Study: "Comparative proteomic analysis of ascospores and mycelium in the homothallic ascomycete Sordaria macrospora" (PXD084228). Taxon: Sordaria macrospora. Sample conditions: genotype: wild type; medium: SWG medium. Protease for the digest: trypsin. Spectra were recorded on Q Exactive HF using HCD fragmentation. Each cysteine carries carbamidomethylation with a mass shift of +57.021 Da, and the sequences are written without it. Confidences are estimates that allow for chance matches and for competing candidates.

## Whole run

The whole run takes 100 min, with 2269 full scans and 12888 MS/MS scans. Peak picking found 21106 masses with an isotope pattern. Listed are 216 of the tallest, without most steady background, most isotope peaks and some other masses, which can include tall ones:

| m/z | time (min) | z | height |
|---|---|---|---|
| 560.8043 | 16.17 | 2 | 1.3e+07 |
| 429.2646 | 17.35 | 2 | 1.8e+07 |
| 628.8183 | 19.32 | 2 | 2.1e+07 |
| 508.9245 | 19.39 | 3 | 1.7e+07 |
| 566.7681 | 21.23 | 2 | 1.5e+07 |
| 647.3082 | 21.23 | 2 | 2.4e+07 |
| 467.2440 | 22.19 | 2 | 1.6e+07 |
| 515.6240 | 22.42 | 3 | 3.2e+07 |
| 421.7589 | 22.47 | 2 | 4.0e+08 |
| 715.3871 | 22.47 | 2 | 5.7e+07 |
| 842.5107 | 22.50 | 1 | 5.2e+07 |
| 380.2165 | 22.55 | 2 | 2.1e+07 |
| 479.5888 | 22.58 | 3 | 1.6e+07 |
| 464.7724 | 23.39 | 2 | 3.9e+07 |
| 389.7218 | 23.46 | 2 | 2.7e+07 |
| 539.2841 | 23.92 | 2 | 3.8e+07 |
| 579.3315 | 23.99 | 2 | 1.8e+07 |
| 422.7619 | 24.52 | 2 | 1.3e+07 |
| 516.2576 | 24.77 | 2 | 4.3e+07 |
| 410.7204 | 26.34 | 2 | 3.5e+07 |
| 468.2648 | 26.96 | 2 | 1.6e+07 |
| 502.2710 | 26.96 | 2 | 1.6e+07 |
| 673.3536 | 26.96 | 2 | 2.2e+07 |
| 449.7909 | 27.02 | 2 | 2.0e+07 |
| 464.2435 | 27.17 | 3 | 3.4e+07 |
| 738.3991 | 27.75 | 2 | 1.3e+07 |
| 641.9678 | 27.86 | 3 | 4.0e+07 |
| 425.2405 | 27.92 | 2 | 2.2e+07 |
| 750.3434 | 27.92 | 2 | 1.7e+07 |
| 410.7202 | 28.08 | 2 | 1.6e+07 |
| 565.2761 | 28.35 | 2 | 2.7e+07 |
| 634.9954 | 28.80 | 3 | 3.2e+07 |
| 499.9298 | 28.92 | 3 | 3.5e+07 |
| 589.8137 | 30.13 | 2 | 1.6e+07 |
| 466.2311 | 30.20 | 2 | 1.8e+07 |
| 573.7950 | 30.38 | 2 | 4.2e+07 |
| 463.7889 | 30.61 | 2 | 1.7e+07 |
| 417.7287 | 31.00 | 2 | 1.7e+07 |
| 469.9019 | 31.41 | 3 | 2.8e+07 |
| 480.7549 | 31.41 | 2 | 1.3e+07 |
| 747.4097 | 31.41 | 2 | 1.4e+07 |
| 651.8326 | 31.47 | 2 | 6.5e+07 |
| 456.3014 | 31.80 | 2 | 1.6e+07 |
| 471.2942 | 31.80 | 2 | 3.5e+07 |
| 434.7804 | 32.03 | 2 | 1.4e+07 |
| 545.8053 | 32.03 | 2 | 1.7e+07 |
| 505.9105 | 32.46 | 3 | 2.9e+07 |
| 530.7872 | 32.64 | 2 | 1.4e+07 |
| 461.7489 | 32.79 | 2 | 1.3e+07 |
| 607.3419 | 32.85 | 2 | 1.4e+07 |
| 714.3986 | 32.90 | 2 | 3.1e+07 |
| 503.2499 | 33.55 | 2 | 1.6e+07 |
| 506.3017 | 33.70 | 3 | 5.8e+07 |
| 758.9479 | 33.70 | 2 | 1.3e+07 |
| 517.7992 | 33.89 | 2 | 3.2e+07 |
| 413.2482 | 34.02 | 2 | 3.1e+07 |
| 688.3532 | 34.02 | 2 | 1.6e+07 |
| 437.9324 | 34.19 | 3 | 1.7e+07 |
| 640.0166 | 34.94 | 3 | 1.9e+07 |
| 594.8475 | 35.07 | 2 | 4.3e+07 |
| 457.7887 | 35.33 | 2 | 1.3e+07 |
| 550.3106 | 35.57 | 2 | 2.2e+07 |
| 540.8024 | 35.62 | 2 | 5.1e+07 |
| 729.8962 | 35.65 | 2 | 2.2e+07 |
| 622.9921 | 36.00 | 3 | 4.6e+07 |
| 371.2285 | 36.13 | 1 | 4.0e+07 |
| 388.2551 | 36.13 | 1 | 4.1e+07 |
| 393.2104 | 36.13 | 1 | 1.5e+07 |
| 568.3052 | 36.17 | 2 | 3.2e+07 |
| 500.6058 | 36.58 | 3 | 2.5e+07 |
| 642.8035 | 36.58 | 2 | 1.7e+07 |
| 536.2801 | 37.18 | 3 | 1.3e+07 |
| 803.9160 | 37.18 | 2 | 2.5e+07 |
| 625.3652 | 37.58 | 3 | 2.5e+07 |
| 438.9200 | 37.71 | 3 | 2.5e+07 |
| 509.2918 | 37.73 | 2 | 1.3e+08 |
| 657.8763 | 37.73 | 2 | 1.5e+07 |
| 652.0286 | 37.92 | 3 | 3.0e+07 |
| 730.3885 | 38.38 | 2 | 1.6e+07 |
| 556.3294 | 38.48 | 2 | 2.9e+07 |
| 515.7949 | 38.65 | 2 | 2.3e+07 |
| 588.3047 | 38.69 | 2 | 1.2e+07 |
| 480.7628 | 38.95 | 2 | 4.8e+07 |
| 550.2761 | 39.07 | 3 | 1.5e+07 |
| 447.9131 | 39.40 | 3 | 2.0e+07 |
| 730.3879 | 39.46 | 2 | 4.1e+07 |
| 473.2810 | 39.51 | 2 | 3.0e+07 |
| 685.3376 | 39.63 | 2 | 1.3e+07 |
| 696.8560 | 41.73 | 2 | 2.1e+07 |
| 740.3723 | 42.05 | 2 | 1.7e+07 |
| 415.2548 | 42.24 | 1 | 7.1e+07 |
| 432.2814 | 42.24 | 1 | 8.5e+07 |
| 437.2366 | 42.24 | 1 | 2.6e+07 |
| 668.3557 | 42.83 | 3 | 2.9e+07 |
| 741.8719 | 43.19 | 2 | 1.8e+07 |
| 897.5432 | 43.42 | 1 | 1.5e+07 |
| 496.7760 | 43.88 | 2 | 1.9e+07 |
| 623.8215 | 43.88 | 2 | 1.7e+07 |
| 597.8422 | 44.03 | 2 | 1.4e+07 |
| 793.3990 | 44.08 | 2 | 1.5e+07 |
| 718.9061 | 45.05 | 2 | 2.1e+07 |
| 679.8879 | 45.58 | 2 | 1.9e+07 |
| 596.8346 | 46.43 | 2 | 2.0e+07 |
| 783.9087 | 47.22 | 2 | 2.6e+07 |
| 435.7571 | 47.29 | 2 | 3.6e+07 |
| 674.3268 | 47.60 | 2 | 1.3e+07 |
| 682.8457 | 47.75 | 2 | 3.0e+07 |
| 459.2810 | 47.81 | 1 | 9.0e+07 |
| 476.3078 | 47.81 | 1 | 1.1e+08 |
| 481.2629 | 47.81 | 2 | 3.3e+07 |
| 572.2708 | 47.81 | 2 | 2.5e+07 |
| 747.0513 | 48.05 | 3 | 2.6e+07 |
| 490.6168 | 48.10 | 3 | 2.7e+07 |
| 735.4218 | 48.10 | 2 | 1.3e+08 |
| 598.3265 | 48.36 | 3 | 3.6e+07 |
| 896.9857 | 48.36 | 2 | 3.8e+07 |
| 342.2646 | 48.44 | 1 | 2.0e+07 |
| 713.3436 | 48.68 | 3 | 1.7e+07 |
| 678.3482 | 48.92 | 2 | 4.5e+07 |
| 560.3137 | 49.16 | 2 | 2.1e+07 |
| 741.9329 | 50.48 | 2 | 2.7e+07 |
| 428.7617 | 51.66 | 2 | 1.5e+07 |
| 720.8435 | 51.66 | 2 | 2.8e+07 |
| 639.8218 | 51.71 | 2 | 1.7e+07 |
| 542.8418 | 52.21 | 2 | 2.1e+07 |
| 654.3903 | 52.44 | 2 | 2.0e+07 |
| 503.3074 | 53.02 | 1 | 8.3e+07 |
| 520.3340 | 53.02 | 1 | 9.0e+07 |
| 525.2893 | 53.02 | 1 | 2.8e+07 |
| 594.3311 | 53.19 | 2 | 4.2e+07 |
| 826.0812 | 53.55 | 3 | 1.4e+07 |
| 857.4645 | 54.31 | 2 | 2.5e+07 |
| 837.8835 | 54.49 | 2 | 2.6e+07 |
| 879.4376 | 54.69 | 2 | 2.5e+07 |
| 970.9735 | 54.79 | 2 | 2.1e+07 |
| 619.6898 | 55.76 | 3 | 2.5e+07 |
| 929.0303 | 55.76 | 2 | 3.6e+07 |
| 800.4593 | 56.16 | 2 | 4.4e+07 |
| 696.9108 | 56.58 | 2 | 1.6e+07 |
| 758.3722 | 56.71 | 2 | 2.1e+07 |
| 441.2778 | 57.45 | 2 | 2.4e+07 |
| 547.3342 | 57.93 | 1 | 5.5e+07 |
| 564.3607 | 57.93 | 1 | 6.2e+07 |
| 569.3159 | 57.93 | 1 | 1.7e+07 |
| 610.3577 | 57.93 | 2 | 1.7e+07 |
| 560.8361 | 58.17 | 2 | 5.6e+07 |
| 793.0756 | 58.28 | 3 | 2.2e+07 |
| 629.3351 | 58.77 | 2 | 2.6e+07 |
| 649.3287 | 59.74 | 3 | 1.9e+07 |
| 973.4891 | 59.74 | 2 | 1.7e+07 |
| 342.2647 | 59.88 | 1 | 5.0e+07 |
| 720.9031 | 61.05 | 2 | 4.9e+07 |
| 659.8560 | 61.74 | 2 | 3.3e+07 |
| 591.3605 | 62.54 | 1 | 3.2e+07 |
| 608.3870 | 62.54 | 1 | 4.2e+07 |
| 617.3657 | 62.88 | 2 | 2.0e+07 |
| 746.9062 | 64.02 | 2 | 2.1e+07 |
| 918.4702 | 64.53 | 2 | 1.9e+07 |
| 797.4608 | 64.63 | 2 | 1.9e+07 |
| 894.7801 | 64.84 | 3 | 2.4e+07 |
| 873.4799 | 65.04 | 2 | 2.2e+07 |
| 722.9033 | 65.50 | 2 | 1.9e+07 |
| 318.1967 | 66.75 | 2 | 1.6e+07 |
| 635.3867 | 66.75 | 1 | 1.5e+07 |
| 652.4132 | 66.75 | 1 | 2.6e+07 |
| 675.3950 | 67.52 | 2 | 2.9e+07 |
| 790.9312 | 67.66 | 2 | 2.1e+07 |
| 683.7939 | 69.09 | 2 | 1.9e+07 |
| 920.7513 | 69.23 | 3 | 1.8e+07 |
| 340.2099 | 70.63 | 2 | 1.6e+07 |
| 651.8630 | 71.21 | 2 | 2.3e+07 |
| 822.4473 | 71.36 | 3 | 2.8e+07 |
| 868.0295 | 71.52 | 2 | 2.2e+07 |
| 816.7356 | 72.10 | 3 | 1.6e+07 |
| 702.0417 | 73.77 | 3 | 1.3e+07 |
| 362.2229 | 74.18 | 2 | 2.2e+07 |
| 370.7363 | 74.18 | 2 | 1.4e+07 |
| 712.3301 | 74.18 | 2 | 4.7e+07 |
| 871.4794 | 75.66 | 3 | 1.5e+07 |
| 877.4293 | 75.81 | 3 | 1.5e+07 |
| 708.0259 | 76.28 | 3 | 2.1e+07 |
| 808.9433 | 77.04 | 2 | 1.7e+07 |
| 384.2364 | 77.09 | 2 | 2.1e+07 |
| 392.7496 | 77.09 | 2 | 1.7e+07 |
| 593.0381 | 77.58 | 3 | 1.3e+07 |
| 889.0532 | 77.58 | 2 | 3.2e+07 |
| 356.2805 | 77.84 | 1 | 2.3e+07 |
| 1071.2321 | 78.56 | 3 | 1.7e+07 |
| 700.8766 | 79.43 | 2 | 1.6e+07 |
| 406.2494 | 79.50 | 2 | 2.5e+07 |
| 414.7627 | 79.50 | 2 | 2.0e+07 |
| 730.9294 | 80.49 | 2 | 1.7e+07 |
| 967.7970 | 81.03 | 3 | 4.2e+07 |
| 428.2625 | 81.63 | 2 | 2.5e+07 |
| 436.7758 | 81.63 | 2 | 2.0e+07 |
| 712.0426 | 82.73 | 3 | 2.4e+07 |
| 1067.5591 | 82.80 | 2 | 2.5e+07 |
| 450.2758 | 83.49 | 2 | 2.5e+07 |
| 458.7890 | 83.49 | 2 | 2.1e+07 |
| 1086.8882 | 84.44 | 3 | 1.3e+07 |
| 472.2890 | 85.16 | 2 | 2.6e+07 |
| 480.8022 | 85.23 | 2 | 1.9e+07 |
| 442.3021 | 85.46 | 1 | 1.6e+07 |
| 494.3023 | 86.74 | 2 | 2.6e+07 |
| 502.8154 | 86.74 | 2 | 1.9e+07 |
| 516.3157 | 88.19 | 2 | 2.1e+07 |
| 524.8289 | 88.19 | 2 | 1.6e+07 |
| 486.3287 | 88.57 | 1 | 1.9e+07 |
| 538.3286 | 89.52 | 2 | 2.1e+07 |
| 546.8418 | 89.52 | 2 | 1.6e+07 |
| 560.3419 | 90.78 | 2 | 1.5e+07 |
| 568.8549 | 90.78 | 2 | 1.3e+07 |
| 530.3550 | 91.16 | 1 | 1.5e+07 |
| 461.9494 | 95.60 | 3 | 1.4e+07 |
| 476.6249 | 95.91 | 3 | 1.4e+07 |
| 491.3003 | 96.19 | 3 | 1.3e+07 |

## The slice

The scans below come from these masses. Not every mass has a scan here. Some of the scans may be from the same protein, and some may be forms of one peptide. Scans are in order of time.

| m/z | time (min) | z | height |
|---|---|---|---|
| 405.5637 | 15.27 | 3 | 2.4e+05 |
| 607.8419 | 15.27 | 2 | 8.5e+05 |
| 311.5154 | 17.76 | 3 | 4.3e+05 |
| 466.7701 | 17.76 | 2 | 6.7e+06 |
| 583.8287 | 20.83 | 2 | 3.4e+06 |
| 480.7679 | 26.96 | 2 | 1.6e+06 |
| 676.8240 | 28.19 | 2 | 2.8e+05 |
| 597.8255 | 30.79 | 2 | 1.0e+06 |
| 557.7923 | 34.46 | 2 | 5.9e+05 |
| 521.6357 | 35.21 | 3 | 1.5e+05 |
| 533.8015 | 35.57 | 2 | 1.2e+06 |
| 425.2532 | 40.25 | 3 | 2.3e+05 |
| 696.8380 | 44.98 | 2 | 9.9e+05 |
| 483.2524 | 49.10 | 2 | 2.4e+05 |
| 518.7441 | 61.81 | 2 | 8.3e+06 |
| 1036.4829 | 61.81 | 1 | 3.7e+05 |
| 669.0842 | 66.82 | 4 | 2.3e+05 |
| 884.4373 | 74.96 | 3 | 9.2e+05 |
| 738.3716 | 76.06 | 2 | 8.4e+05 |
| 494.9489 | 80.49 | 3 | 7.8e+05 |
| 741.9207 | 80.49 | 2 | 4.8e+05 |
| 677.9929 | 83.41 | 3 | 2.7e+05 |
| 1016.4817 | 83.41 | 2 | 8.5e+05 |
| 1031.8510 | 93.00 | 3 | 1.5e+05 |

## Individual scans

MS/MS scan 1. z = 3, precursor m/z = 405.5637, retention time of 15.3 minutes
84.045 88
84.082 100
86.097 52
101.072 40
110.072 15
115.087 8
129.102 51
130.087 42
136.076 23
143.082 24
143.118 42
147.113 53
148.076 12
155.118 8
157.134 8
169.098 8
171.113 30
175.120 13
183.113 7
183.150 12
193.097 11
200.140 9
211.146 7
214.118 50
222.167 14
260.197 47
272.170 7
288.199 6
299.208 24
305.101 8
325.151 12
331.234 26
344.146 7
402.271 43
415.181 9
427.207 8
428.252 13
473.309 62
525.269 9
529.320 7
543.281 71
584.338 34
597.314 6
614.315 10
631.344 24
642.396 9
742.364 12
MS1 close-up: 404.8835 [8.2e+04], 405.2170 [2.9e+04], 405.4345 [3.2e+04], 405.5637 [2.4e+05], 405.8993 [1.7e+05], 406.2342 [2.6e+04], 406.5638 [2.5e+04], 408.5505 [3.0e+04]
Match: KAVEDAQAAALK
Reliability: high
Source protein: Uncharacterized protein (SMACR_02671, A0A8S9A356)
Annotation: 84.045 imm. E-H2O, 84.082 imm. K-NH3, 86.097 imm. L/I, 101.072 imm. Q, 115.087 int(AA-CO), 129.102 y1-H2O, 130.087 y1-NH3, 143.082 int(AA), 143.118 int(AV-CO), 147.113 y1, 171.113 int(AV), 183.113 b2-NH3, 200.140 b2, 214.118 int(AAA), 260.197 y2, 299.208 b3, 331.234 y3, 344.146 int(VED), 402.271 y4, 415.181 int(AVED), 428.252 b4, 473.309 y5, 525.269 b5-H2O, 543.281 b5, 584.338 y6-NH3, 614.315 b6

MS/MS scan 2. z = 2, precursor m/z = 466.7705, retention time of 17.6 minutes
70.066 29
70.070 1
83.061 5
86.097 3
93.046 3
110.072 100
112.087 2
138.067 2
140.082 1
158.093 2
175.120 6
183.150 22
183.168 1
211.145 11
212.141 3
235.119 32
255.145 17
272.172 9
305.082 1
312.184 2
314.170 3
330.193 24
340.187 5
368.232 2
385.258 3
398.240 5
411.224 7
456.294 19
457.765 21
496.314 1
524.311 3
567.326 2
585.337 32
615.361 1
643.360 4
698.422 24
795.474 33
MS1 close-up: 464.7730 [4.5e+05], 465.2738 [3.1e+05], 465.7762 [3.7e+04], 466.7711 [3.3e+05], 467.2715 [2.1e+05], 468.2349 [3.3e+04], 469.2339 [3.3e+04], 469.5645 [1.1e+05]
Match: HPLEALPR
Reliability: high
Source protein: Uncharacterized protein (SMACR_02671, A0A8S9A356)
Annotation: 70.066 imm. P, 86.097 imm. L/I, 110.072 imm. H, 112.087 imm. R-NH3, 158.093 y1-NH3, 175.120 y1, 183.150 int(PL-CO), 211.145 int(PL), 235.119 b2, 255.145 y2-NH3, 272.172 y2, 314.170 int(LEA), 330.193 b3-H2O, 340.187 int(PLE), 368.232 y3-NH3, 385.258 y3, 398.240 y7^2+, 411.224 int(PLEA), 456.294 y4, 457.765 precursor-H2O^2+, 524.311 int(PLEAL), 567.326 y5-H2O, 585.337 y5, 643.360 b6-H2O, 698.422 y6, 795.474 y7

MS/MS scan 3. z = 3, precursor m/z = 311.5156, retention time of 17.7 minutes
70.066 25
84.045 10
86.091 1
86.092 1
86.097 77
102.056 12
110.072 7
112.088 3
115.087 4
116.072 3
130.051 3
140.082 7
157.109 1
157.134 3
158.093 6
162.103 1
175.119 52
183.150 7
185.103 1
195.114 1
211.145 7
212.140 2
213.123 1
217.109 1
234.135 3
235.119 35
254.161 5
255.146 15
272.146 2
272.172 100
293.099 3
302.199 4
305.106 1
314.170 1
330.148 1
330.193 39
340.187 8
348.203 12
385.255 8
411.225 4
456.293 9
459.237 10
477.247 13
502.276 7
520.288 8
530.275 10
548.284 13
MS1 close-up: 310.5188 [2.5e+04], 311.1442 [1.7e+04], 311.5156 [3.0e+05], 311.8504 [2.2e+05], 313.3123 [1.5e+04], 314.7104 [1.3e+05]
Same neutral mass as scan 2, in a different charge state and at about the same time. Recurring here: that scan's b2, y1, y2, y3 and y4.
Match: HPLEALPR
Reliability: high
Source protein: Uncharacterized protein (SMACR_02671, A0A8S9A356)
Annotation: 70.066 imm. P, 84.045 imm. E-H2O, 86.097 imm. L/I, 102.056 imm. E, 110.072 imm. H, 112.088 imm. R-NH3, 157.109 y1-H2O, 158.093 y1-NH3, 175.119 y1, 183.150 int(PL-CO), 211.145 int(PL), 217.109 b2-H2O, 235.119 b2, 254.161 y2-H2O, 255.146 y2-NH3, 272.172 y2, 314.170 int(LEA), 330.193 b3-H2O, 340.187 int(PLE), 348.203 b3, 385.255 y3, 411.225 int(PLEA), 456.293 y4, 459.237 b4-H2O, 477.247 b4, 520.288 a5, 530.275 b5-H2O, 548.284 b5

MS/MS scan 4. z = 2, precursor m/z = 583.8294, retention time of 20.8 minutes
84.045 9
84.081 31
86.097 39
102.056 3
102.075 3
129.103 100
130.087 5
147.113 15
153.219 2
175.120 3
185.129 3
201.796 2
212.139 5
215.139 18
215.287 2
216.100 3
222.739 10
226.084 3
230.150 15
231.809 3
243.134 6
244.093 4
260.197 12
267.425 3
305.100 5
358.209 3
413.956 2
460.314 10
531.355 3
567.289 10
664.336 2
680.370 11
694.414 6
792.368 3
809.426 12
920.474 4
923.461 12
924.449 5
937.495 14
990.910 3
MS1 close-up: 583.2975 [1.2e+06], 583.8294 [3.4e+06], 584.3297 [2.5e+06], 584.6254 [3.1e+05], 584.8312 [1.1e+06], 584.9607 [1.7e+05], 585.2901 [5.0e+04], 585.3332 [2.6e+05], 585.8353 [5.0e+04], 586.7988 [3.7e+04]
Match: TKQDYASILK
Reliability: high
Source protein: Uncharacterized protein (SMACR_02671, A0A8S9A356)
Annotation: 84.045 imm. Q-NH3, 84.081 imm. K-NH3, 86.097 imm. L/I, 129.103 y1-H2O, 130.087 y1-NH3, 147.113 y1, 212.139 b2-H2O, 230.150 b2, 260.197 y2, 358.209 b3, 460.314 y4, 531.355 y5, 694.414 y6, 920.474 y8-NH3, 937.495 y8

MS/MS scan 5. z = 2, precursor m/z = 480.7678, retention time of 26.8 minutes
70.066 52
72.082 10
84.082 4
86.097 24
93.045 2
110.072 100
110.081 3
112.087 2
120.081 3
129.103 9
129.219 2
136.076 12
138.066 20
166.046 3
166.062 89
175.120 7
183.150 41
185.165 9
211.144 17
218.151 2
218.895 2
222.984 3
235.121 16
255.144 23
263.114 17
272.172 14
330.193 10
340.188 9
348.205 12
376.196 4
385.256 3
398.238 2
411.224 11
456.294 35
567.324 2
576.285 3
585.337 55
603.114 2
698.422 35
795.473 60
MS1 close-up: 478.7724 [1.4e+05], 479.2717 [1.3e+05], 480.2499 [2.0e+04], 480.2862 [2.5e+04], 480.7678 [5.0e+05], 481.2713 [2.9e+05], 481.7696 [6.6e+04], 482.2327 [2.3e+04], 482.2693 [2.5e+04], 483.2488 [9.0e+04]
Against scan 2, this peptide measures about 27.99 Da heavier. Recurring here: that scan's y1, y2, y3, y4, y5, y6, y7 and y7^2+. Moved by the same mass: scan 2's b2 to 263.114.
Match: [+27.9949]-HPLEALPR
Reliability: fairly high
Source protein: Uncharacterized protein (SMACR_02671, A0A8S9A356)
Annotation: 70.066 imm. P, 86.097 imm. L/I, 110.072 imm. H, 112.087 imm. R-NH3, 138.066 a1, 166.062 b1, 175.120 y1, 183.150 int(PL-CO), 211.144 int(PL), 235.121 a2, 255.144 y2-NH3, 263.114 b2, 272.172 y2, 340.188 int(PLE), 348.205 a3, 376.196 b3, 385.256 y3, 398.238 y7^2+, 411.224 int(PLEA), 456.294 y4, 567.324 y5-H2O, 576.285 b5, 585.337 y5, 698.422 y6, 795.473 y7

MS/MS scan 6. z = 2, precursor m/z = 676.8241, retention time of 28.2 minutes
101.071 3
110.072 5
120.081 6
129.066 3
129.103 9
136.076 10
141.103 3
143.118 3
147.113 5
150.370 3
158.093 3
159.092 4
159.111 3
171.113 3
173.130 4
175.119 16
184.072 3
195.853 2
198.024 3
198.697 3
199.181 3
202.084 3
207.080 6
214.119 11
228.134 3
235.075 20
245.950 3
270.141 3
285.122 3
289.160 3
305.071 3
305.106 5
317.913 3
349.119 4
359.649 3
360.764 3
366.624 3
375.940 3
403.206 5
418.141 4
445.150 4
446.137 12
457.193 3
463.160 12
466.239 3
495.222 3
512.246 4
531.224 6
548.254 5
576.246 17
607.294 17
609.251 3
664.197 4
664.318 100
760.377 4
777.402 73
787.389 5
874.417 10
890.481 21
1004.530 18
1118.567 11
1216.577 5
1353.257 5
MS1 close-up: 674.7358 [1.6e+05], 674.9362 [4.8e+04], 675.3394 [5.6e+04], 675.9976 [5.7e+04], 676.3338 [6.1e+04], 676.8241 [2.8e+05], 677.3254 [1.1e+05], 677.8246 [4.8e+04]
Match: M[+15.9949]SNNLIGGFNNR
Reliability: high
Source protein: Uncharacterized protein (SMACR_02671, A0A8S9A356)
Annotation: 120.081 imm. F, 143.118 int(IG-CO), 158.093 y1-NH3, 171.113 int(IG), 175.119 y1, 184.072 int(SN-H2O), 202.084 int(SN), 207.080 a2, 228.134 int(NL), 235.075 b2, 285.122 b3-CH4SO, 289.160 y2, 349.119 b3, 403.206 y3, 445.150 b4-H2O, 446.137 b4-NH3, 463.160 b4, 512.246 b5-CH4SO, 548.254 a5, 576.246 b5, 607.294 y5, 664.318 y6, 760.377 y7-NH3, 777.402 y7, 890.481 y8, 1004.530 y9, 1118.567 y10

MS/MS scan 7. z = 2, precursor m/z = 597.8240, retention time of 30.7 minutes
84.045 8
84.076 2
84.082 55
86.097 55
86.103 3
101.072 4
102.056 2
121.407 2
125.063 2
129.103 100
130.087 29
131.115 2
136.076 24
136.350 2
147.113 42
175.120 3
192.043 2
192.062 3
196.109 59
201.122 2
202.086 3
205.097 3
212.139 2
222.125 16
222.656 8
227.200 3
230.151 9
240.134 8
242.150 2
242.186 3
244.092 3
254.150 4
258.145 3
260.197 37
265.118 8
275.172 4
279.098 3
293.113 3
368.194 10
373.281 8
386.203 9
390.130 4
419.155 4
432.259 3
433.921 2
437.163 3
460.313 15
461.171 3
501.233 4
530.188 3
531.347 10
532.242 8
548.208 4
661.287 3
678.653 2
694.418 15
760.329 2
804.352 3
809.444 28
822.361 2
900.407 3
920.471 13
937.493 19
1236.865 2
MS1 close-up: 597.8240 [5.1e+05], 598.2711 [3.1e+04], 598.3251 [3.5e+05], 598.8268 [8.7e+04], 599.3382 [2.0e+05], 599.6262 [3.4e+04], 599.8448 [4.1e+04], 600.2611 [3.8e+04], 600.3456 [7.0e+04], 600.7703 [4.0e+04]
Compared with scan 4, this peptide measures about 27.99 Da heavier. Recurring here: scan 4's y1, y2, y4, y5, y6 and y8. Moved by the same mass: scan 4's b2 to 258.145, b3 to 386.203.
Match: [+27.9949]-TKQDYASILK
Reliability: fairly high
Source protein: Uncharacterized protein (SMACR_02671, A0A8S9A356)
Annotation: 84.045 imm. Q-NH3, 84.082 imm. K-NH3, 86.097 imm. L/I, 101.072 imm. Q, 102.056 a1, 129.103 y1-H2O, 130.087 y1-NH3, 136.076 imm. Y, 147.113 y1, 201.122 int(SI), 230.151 a2, 240.134 b2-H2O, 242.186 y2-H2O, 244.092 int(QD), 258.145 b2, 260.197 y2, 279.098 int(DY), 368.194 b3-H2O, 373.281 y3, 386.203 b3, 460.313 y4, 501.233 b4, 531.347 y5, 694.418 y6, 804.352 b7-H2O, 809.444 y7, 822.361 b7, 920.471 y8-NH3, 937.493 y8

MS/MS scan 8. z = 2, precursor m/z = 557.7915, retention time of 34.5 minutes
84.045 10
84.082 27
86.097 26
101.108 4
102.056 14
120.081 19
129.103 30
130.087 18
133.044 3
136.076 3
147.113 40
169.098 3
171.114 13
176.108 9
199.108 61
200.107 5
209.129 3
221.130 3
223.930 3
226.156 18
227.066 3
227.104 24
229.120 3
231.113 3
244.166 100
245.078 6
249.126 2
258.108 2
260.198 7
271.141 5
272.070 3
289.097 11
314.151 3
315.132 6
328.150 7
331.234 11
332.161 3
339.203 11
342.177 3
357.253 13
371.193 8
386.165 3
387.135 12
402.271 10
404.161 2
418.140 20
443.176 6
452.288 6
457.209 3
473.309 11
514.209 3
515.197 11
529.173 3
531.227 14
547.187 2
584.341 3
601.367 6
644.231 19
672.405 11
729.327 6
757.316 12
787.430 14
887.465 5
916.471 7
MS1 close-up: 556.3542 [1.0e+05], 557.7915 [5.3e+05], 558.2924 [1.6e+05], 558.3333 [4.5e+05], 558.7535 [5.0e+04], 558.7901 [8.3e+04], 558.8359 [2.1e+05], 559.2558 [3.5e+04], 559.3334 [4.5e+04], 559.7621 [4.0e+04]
Relative to scan 1, this peptide measures about 100.10 Da lighter. Shared peaks include that scan's y1, y2, y3, y4 and y5. Shifted by that mass: that scan's b3 to 199.108 (b2 here), b4 to 328.150 (b3 here), b5 to 443.176 (b4 here), b6 to 514.209 (b5 here).
Match: [+27.9949]-AVEDAQAAALK
Reliability: fairly high
Source protein: Uncharacterized protein (SMACR_02671, A0A8S9A356)
Annotation: 84.045 imm. E-H2O, 84.082 imm. K-NH3, 86.097 imm. L/I, 101.108 imm. K, 102.056 imm. E, 129.103 y1-H2O, 130.087 y1-NH3, 147.113 y1, 171.114 a2, 199.108 b2, 260.198 y2, 271.141 int(AQA), 315.132 int(DAQ), 328.150 b3, 331.234 y3, 342.177 int(AQAA), 386.165 int(DAQA), 402.271 y4, 443.176 b4, 473.309 y5, 514.209 b5, 584.341 y6-NH3, 601.367 y6, 672.405 y7, 787.430 y8, 916.471 y9

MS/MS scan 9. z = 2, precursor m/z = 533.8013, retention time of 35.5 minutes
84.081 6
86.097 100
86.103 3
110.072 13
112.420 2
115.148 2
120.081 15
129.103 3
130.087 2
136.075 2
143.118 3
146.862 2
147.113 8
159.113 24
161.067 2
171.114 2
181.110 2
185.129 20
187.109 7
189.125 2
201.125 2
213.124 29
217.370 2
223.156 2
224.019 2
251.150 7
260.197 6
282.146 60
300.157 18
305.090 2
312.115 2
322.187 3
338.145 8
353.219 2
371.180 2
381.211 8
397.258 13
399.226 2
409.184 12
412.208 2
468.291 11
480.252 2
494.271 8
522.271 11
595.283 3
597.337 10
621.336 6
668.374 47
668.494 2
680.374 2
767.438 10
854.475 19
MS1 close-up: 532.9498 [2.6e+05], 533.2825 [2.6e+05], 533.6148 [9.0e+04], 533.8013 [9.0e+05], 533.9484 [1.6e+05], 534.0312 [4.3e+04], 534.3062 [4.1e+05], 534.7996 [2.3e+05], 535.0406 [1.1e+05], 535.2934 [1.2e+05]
Match: [+27.9949]-AISVAEAHLK
Reliability: fairly high
Source protein: Uncharacterized protein (SMACR_02671, A0A8S9A356)
Annotation: 84.081 imm. K-NH3, 86.097 imm. L/I, 110.072 imm. H, 129.103 y1-H2O, 130.087 y1-NH3, 143.118 int(VA-CO), 147.113 y1, 159.113 int(SV-CO), 171.114 int(VA), 185.129 a2, 187.109 int(SV), 201.125 int(IS), 213.124 b2, 223.156 int(HL-CO), 251.150 int(HL), 260.197 y2, 282.146 b3-H2O, 300.157 b3, 322.187 int(AHL), 338.145 int(EAH), 381.211 b4-H2O, 397.258 y3, 399.226 b4, 409.184 int(AEAH), 468.291 y4, 597.337 y5, 668.374 y6, 767.438 y7, 854.475 y8

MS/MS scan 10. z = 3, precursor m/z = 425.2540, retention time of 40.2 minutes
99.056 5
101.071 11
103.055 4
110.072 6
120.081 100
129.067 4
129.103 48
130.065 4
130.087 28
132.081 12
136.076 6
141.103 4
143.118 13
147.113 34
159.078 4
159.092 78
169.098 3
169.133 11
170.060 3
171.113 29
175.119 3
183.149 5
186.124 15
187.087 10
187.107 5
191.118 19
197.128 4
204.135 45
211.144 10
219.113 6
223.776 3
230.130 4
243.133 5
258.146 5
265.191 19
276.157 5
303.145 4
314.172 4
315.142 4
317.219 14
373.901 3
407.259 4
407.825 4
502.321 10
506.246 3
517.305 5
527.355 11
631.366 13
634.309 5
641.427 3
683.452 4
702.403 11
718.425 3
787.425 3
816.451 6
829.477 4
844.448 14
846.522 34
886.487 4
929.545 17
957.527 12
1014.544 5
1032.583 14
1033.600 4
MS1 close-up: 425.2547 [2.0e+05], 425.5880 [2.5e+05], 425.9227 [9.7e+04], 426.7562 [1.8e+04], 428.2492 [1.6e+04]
Match: LGAWYRPLLGK
Reliability: high
Source protein: Uncharacterized protein (SMACR_02671, A0A8S9A356)
Annotation: 101.071 int(GA-CO), 129.067 int(GA), 129.103 y1-H2O, 130.087 y1-NH3, 136.076 imm. Y, 143.118 a2, 147.113 y1, 159.092 imm. W, 171.113 b2, 183.149 int(PL-CO), 186.124 y2-H2O, 187.107 y2-NH3, 204.135 y2, 211.144 int(PL), 317.219 y3, 527.355 y5, 683.452 y6, 816.451 a7, 844.448 b7, 846.522 y7, 957.527 b8

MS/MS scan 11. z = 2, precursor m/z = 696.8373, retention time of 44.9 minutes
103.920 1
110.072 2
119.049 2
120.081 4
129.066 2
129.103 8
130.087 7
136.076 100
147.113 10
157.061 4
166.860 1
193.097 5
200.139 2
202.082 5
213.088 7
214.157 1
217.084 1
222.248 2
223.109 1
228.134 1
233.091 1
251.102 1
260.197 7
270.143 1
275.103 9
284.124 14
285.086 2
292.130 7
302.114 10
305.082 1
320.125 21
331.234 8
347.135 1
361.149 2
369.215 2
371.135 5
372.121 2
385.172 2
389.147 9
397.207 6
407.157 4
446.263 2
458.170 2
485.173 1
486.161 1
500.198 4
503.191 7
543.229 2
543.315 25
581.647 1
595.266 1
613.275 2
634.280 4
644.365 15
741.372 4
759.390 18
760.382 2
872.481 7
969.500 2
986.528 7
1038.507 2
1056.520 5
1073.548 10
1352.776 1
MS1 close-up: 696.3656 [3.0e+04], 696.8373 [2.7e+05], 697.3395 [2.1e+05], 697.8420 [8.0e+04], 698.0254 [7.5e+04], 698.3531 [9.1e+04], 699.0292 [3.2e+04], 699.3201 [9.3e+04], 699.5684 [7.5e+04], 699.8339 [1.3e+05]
Match: [+27.9949]-QYSNIDTPDALK
Reliability: fairly high
Source protein: Uncharacterized protein (SMACR_02671, A0A8S9A356)
Annotation: 129.066 a1, 129.103 y1-H2O, 130.087 y1-NH3, 136.076 imm. Y, 147.113 y1, 157.061 b1, 200.139 int(NI-CO), 202.082 int(SN), 213.088 int(PD), 217.084 int(DT), 223.109 int(YS-CO), 228.134 int(NI), 233.091 int(YS-H2O), 251.102 int(YS), 260.197 y2, 284.124 int(PDA), 292.130 a2, 302.114 b2-H2O, 320.125 b2, 331.234 y3, 385.172 int(TPDA), 389.147 b3-H2O, 397.207 int(PDAL), 407.157 b3, 446.263 y4, 503.191 b4-H2O, 543.315 y5, 634.280 b5, 644.365 y6, 759.390 y7, 872.481 y8, 969.500 y9-NH3, 1056.520 y10-NH3, 1073.548 y10

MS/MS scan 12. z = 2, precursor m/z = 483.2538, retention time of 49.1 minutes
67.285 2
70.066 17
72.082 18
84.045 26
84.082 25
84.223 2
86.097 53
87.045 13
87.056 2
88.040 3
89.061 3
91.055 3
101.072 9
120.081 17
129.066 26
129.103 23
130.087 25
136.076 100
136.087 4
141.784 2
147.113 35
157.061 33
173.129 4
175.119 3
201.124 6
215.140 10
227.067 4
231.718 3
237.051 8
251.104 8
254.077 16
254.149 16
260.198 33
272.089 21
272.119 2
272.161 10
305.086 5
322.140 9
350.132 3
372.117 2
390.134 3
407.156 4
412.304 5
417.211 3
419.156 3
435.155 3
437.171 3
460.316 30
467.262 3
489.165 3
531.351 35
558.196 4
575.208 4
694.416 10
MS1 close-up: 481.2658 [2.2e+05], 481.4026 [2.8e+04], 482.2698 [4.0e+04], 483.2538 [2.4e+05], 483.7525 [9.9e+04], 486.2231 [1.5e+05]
Against scan 7, the neutral mass is about 229.14 Da lighter. Recurring here: scan 7's y1, y2, y4, y5 and y6. Moved by the same mass: scan 7's b3 to 157.061 (b1 here), b4 to 272.089 (b2 here).
Match: [+27.9949]-QDYASILK
Reliability: fairly high
Source protein: Uncharacterized protein (SMACR_02671, A0A8S9A356)
Annotation: 84.045 imm. Q-NH3, 84.082 imm. K-NH3, 86.097 imm. L/I, 88.040 imm. D, 101.072 imm. Q, 129.066 a1, 129.103 y1-H2O, 130.087 y1-NH3, 136.076 imm. Y, 147.113 y1, 157.061 b1, 173.129 int(SI-CO), 201.124 int(SI), 254.077 b2-H2O, 254.149 int(ASI-H2O), 260.198 y2, 272.089 b2, 272.161 int(ASI), 322.140 int(YAS), 407.156 a3, 435.155 b3, 437.171 int(DYAS), 460.316 y4, 489.165 b4-NH3, 531.351 y5, 575.208 b5-H2O, 694.416 y6

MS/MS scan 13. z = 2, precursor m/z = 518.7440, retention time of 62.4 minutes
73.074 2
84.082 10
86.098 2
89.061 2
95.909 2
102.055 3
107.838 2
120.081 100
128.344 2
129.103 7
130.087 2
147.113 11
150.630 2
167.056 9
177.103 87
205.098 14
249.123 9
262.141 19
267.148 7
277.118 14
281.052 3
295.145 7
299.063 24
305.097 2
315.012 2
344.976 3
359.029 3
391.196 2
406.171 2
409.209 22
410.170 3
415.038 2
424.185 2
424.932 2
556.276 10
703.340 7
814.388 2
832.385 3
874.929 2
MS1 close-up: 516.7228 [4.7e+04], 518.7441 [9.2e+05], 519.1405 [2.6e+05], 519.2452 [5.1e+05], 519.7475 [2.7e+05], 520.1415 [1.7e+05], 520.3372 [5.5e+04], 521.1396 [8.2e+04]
Match: GFEFFFDK
Reliability: high
Source protein: Uncharacterized protein (SMACR_02671, A0A8S9A356)
Annotation: 84.082 imm. K-NH3, 102.055 imm. E, 120.081 imm. F, 129.103 y1-H2O, 130.087 y1-NH3, 147.113 y1, 177.103 a2, 205.098 b2, 249.123 int(FE-CO), 262.141 y2, 267.148 int(FF-CO), 277.118 int(FE), 295.145 int(FF), 391.196 y3-H2O, 409.209 y3, 410.170 int(FFD), 424.185 int(FEF), 556.276 y4, 703.340 y5, 832.385 y6

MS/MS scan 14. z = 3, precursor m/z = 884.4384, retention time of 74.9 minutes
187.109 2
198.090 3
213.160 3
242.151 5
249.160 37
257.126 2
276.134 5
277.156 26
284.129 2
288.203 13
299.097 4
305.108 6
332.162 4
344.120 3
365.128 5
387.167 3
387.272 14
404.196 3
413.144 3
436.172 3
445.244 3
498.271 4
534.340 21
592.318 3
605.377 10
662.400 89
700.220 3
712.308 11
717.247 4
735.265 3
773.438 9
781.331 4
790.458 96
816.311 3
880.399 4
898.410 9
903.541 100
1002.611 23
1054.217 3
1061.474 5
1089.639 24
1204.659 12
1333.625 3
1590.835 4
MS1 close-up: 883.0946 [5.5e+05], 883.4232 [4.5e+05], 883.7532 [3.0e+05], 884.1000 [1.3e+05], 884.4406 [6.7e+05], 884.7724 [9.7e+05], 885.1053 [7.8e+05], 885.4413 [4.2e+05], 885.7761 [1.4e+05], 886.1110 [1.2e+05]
Match: YLFGCASVYGTNNDSVIQGAFVIR
Reliability: high
Source protein: Uncharacterized protein (SMACR_02671, A0A8S9A356)
Annotation: 187.109 int(SV), 213.160 int(VI), 242.151 int(IQ), 249.160 a2, 257.126 int(QGA), 276.134 int(GAF), 277.156 b2, 288.203 y2, 344.120 int(NND), 365.128 int(FGC), 387.272 y3, 404.196 int(QGAF), 534.340 y4, 605.377 y5, 662.400 y6, 712.308 b6, 773.438 y7-NH3, 781.331 b7-H2O, 790.458 y7, 880.399 b8-H2O, 898.410 b8, 903.541 y8, 1002.611 y9, 1061.474 b9, 1089.639 y10, 1204.659 y11, 1590.835 y15

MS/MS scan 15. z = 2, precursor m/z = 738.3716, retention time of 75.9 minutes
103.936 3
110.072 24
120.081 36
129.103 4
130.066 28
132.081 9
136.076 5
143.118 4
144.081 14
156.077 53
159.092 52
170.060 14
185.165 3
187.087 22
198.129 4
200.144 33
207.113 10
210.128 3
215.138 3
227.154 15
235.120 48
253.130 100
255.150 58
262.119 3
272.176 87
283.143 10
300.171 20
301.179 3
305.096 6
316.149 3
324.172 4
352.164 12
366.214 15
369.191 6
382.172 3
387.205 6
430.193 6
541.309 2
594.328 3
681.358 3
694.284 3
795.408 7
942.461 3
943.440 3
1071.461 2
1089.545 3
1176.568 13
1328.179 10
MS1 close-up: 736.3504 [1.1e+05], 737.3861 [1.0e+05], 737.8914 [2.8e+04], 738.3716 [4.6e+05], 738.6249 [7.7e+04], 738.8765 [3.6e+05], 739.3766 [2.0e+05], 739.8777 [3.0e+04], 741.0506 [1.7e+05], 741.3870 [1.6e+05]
Match: WLSFFNSEVLPH
Reliability: high
Source protein: Uncharacterized protein (SMACR_02671, A0A8S9A356)
Annotation: 110.072 imm. H, 120.081 imm. F, 156.077 y1, 159.092 imm. W, 235.120 y2-H2O, 253.130 y2, 262.119 int(FN), 272.176 a2, 300.171 b2, 316.149 int(SEV), 366.214 y3, 369.191 b3-H2O, 387.205 b3, 430.193 int(NSEV), 594.328 y5, 681.358 y6, 795.408 y7, 942.461 y8, 1089.545 y9, 1176.568 y10

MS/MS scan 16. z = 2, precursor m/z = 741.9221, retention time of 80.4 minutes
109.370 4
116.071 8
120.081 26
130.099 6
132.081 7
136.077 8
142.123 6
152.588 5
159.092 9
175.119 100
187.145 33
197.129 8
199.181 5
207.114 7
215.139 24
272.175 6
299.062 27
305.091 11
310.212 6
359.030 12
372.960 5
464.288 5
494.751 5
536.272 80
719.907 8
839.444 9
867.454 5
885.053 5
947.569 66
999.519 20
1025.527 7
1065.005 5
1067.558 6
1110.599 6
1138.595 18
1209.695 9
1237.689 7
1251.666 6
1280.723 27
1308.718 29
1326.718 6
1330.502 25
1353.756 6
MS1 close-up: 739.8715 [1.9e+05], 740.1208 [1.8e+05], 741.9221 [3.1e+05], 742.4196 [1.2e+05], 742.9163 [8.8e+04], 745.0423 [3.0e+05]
Match: ITLADLFATGIVAR with a sodium ion in place of a proton (+21.982 Da); the site is not settled
Reliability: fairly high
Source protein: Uncharacterized protein (SMACR_02671, A0A8S9A356)
Annotation: 120.081 imm. F, 175.119 y1, 187.145 a2, 197.129 b2-H2O, 215.139 b2, 310.212 b3-H2O, 536.272 b5, 867.454 b8, 947.569 y9, 1025.527 b10, 1067.558 y10-NH3, 1138.595 b11, 1209.695 a12, 1237.689 b12, 1251.666 y12-NH3, 1280.723 a13, 1308.718 b13

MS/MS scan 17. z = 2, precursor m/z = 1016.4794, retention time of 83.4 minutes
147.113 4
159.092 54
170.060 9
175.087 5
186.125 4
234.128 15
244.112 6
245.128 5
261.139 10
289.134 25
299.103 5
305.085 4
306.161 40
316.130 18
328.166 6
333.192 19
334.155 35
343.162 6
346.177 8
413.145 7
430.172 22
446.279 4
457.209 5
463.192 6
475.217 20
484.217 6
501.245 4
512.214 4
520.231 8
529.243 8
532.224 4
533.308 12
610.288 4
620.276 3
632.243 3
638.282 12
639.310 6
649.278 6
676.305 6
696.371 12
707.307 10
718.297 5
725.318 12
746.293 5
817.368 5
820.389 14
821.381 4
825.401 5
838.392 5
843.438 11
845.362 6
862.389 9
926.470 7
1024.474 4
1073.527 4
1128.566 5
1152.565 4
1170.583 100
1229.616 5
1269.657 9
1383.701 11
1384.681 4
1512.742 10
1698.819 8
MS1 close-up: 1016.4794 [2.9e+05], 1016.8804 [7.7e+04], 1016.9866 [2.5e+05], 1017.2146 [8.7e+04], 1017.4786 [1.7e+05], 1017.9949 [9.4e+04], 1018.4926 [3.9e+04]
Match: WFWENVPFTEYSIWK
Reliability: fairly high
Source protein: Uncharacterized protein (SMACR_02671, A0A8S9A356)
Annotation: 147.113 y1, 159.092 imm. W, 245.128 int(PF), 306.161 a2, 316.130 int(WE), 328.166 int(PFT-H2O), 333.192 y2, 334.155 b2, 343.162 int(ENV), 346.177 int(PFT), 430.172 int(WEN), 446.279 y3, 475.217 int(PFTE), 520.231 b3, 529.243 int(WENV), 533.308 y4, 638.282 int(PFTEY), 649.278 b4, 696.371 y5, 725.318 int(PFTEYS), 746.293 b5-NH3, 845.362 b6-NH3, 862.389 b6, 926.470 y7, 1073.527 y8, 1152.565 y9-H2O, 1170.583 y9, 1269.657 y10, 1383.701 y11, 1512.742 y12, 1698.819 y13

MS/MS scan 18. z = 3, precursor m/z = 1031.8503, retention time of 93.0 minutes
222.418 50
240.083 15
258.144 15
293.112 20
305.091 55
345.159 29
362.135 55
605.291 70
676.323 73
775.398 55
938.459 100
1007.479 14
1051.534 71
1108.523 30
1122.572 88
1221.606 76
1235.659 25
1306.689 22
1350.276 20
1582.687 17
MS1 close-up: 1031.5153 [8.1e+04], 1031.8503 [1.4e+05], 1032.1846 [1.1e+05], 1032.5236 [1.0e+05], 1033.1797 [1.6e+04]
Match: VPTFVGADGYTLYECIAIAIYVASQNEK as its M+1 isotope
Reliability: fairly high
Source protein: Uncharacterized protein (SMACR_02671, A0A8S9A356)
Annotation: 258.144 y2-H2O, 293.112 int(YE), 345.159 int(CIA), 605.291 y5, 676.323 y6, 775.398 y7, 938.459 y8, 1007.479 b10, 1051.534 y9, 1108.523 b11, 1122.572 y10, 1221.606 b12, 1235.659 y11, 1306.689 y12

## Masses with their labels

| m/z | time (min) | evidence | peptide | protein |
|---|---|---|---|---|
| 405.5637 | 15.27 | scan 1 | KAVEDAQAAALK | Uncharacterized protein (A0A8S9A356) |
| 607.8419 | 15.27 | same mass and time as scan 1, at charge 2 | KAVEDAQAAALK | Uncharacterized protein (A0A8S9A356) |
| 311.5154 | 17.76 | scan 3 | HPLEALPR | Uncharacterized protein (A0A8S9A356) |
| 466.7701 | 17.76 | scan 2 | HPLEALPR | Uncharacterized protein (A0A8S9A356) |
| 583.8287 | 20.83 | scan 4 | TKQDYASILK | Uncharacterized protein (A0A8S9A356) |
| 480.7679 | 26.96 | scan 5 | [+27.9949]-HPLEALPR | Uncharacterized protein (A0A8S9A356) |
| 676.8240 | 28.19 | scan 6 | M[+15.9949]SNNLIGGFNNR | Uncharacterized protein (A0A8S9A356) |
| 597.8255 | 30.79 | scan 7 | [+27.9949]-TKQDYASILK | Uncharacterized protein (A0A8S9A356) |
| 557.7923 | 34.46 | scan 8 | [+27.9949]-AVEDAQAAALK | Uncharacterized protein (A0A8S9A356) |
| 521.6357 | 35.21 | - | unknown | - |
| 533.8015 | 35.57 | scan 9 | [+27.9949]-AISVAEAHLK | Uncharacterized protein (A0A8S9A356) |
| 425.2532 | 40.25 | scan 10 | LGAWYRPLLGK | Uncharacterized protein (A0A8S9A356) |
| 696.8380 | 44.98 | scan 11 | [+27.9949]-QYSNIDTPDALK | Uncharacterized protein (A0A8S9A356) |
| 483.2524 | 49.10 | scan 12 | [+27.9949]-QDYASILK | Uncharacterized protein (A0A8S9A356) |
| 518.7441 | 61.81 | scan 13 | GFEFFFDK | Uncharacterized protein (A0A8S9A356) |
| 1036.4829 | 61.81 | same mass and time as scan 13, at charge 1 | GFEFFFDK | Uncharacterized protein (A0A8S9A356) |
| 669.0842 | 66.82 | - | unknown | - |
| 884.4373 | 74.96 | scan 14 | YLFGCASVYGTNNDSVIQGAFVIR | Uncharacterized protein (A0A8S9A356) |
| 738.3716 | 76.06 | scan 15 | WLSFFNSEVLPH | Uncharacterized protein (A0A8S9A356) |
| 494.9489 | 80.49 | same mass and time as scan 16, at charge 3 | ITLADLFATGIVAR and a sodium ion in place of a proton (+21.982 Da), position not fixed by the fragments | Uncharacterized protein (A0A8S9A356) |
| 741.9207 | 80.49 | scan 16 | ITLADLFATGIVAR, carrying a sodium ion in place of a proton (+21.982 Da) at an undetermined site | Uncharacterized protein (A0A8S9A356) |
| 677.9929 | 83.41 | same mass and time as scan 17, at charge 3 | WFWENVPFTEYSIWK | Uncharacterized protein (A0A8S9A356) |
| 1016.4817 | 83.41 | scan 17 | WFWENVPFTEYSIWK | Uncharacterized protein (A0A8S9A356) |
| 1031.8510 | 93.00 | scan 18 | VPTFVGADGYTLYECIAIAIYVASQNEK as its M+1 isotope | Uncharacterized protein (A0A8S9A356) |

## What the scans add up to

- Scans 1, 2, 3, 4, 5, 6, 7, 8, 9, 10, 11, 12, 13, 14, 15, 16, 17 and 18: 15 peptides of Uncharacterized protein (SMACR_02671, A0A8S9A356). These scans cover residues 52-79, 86-118, 124-145, 155-176, 245-252, 263-289, 303-314 and 321-344 of its 403 residues.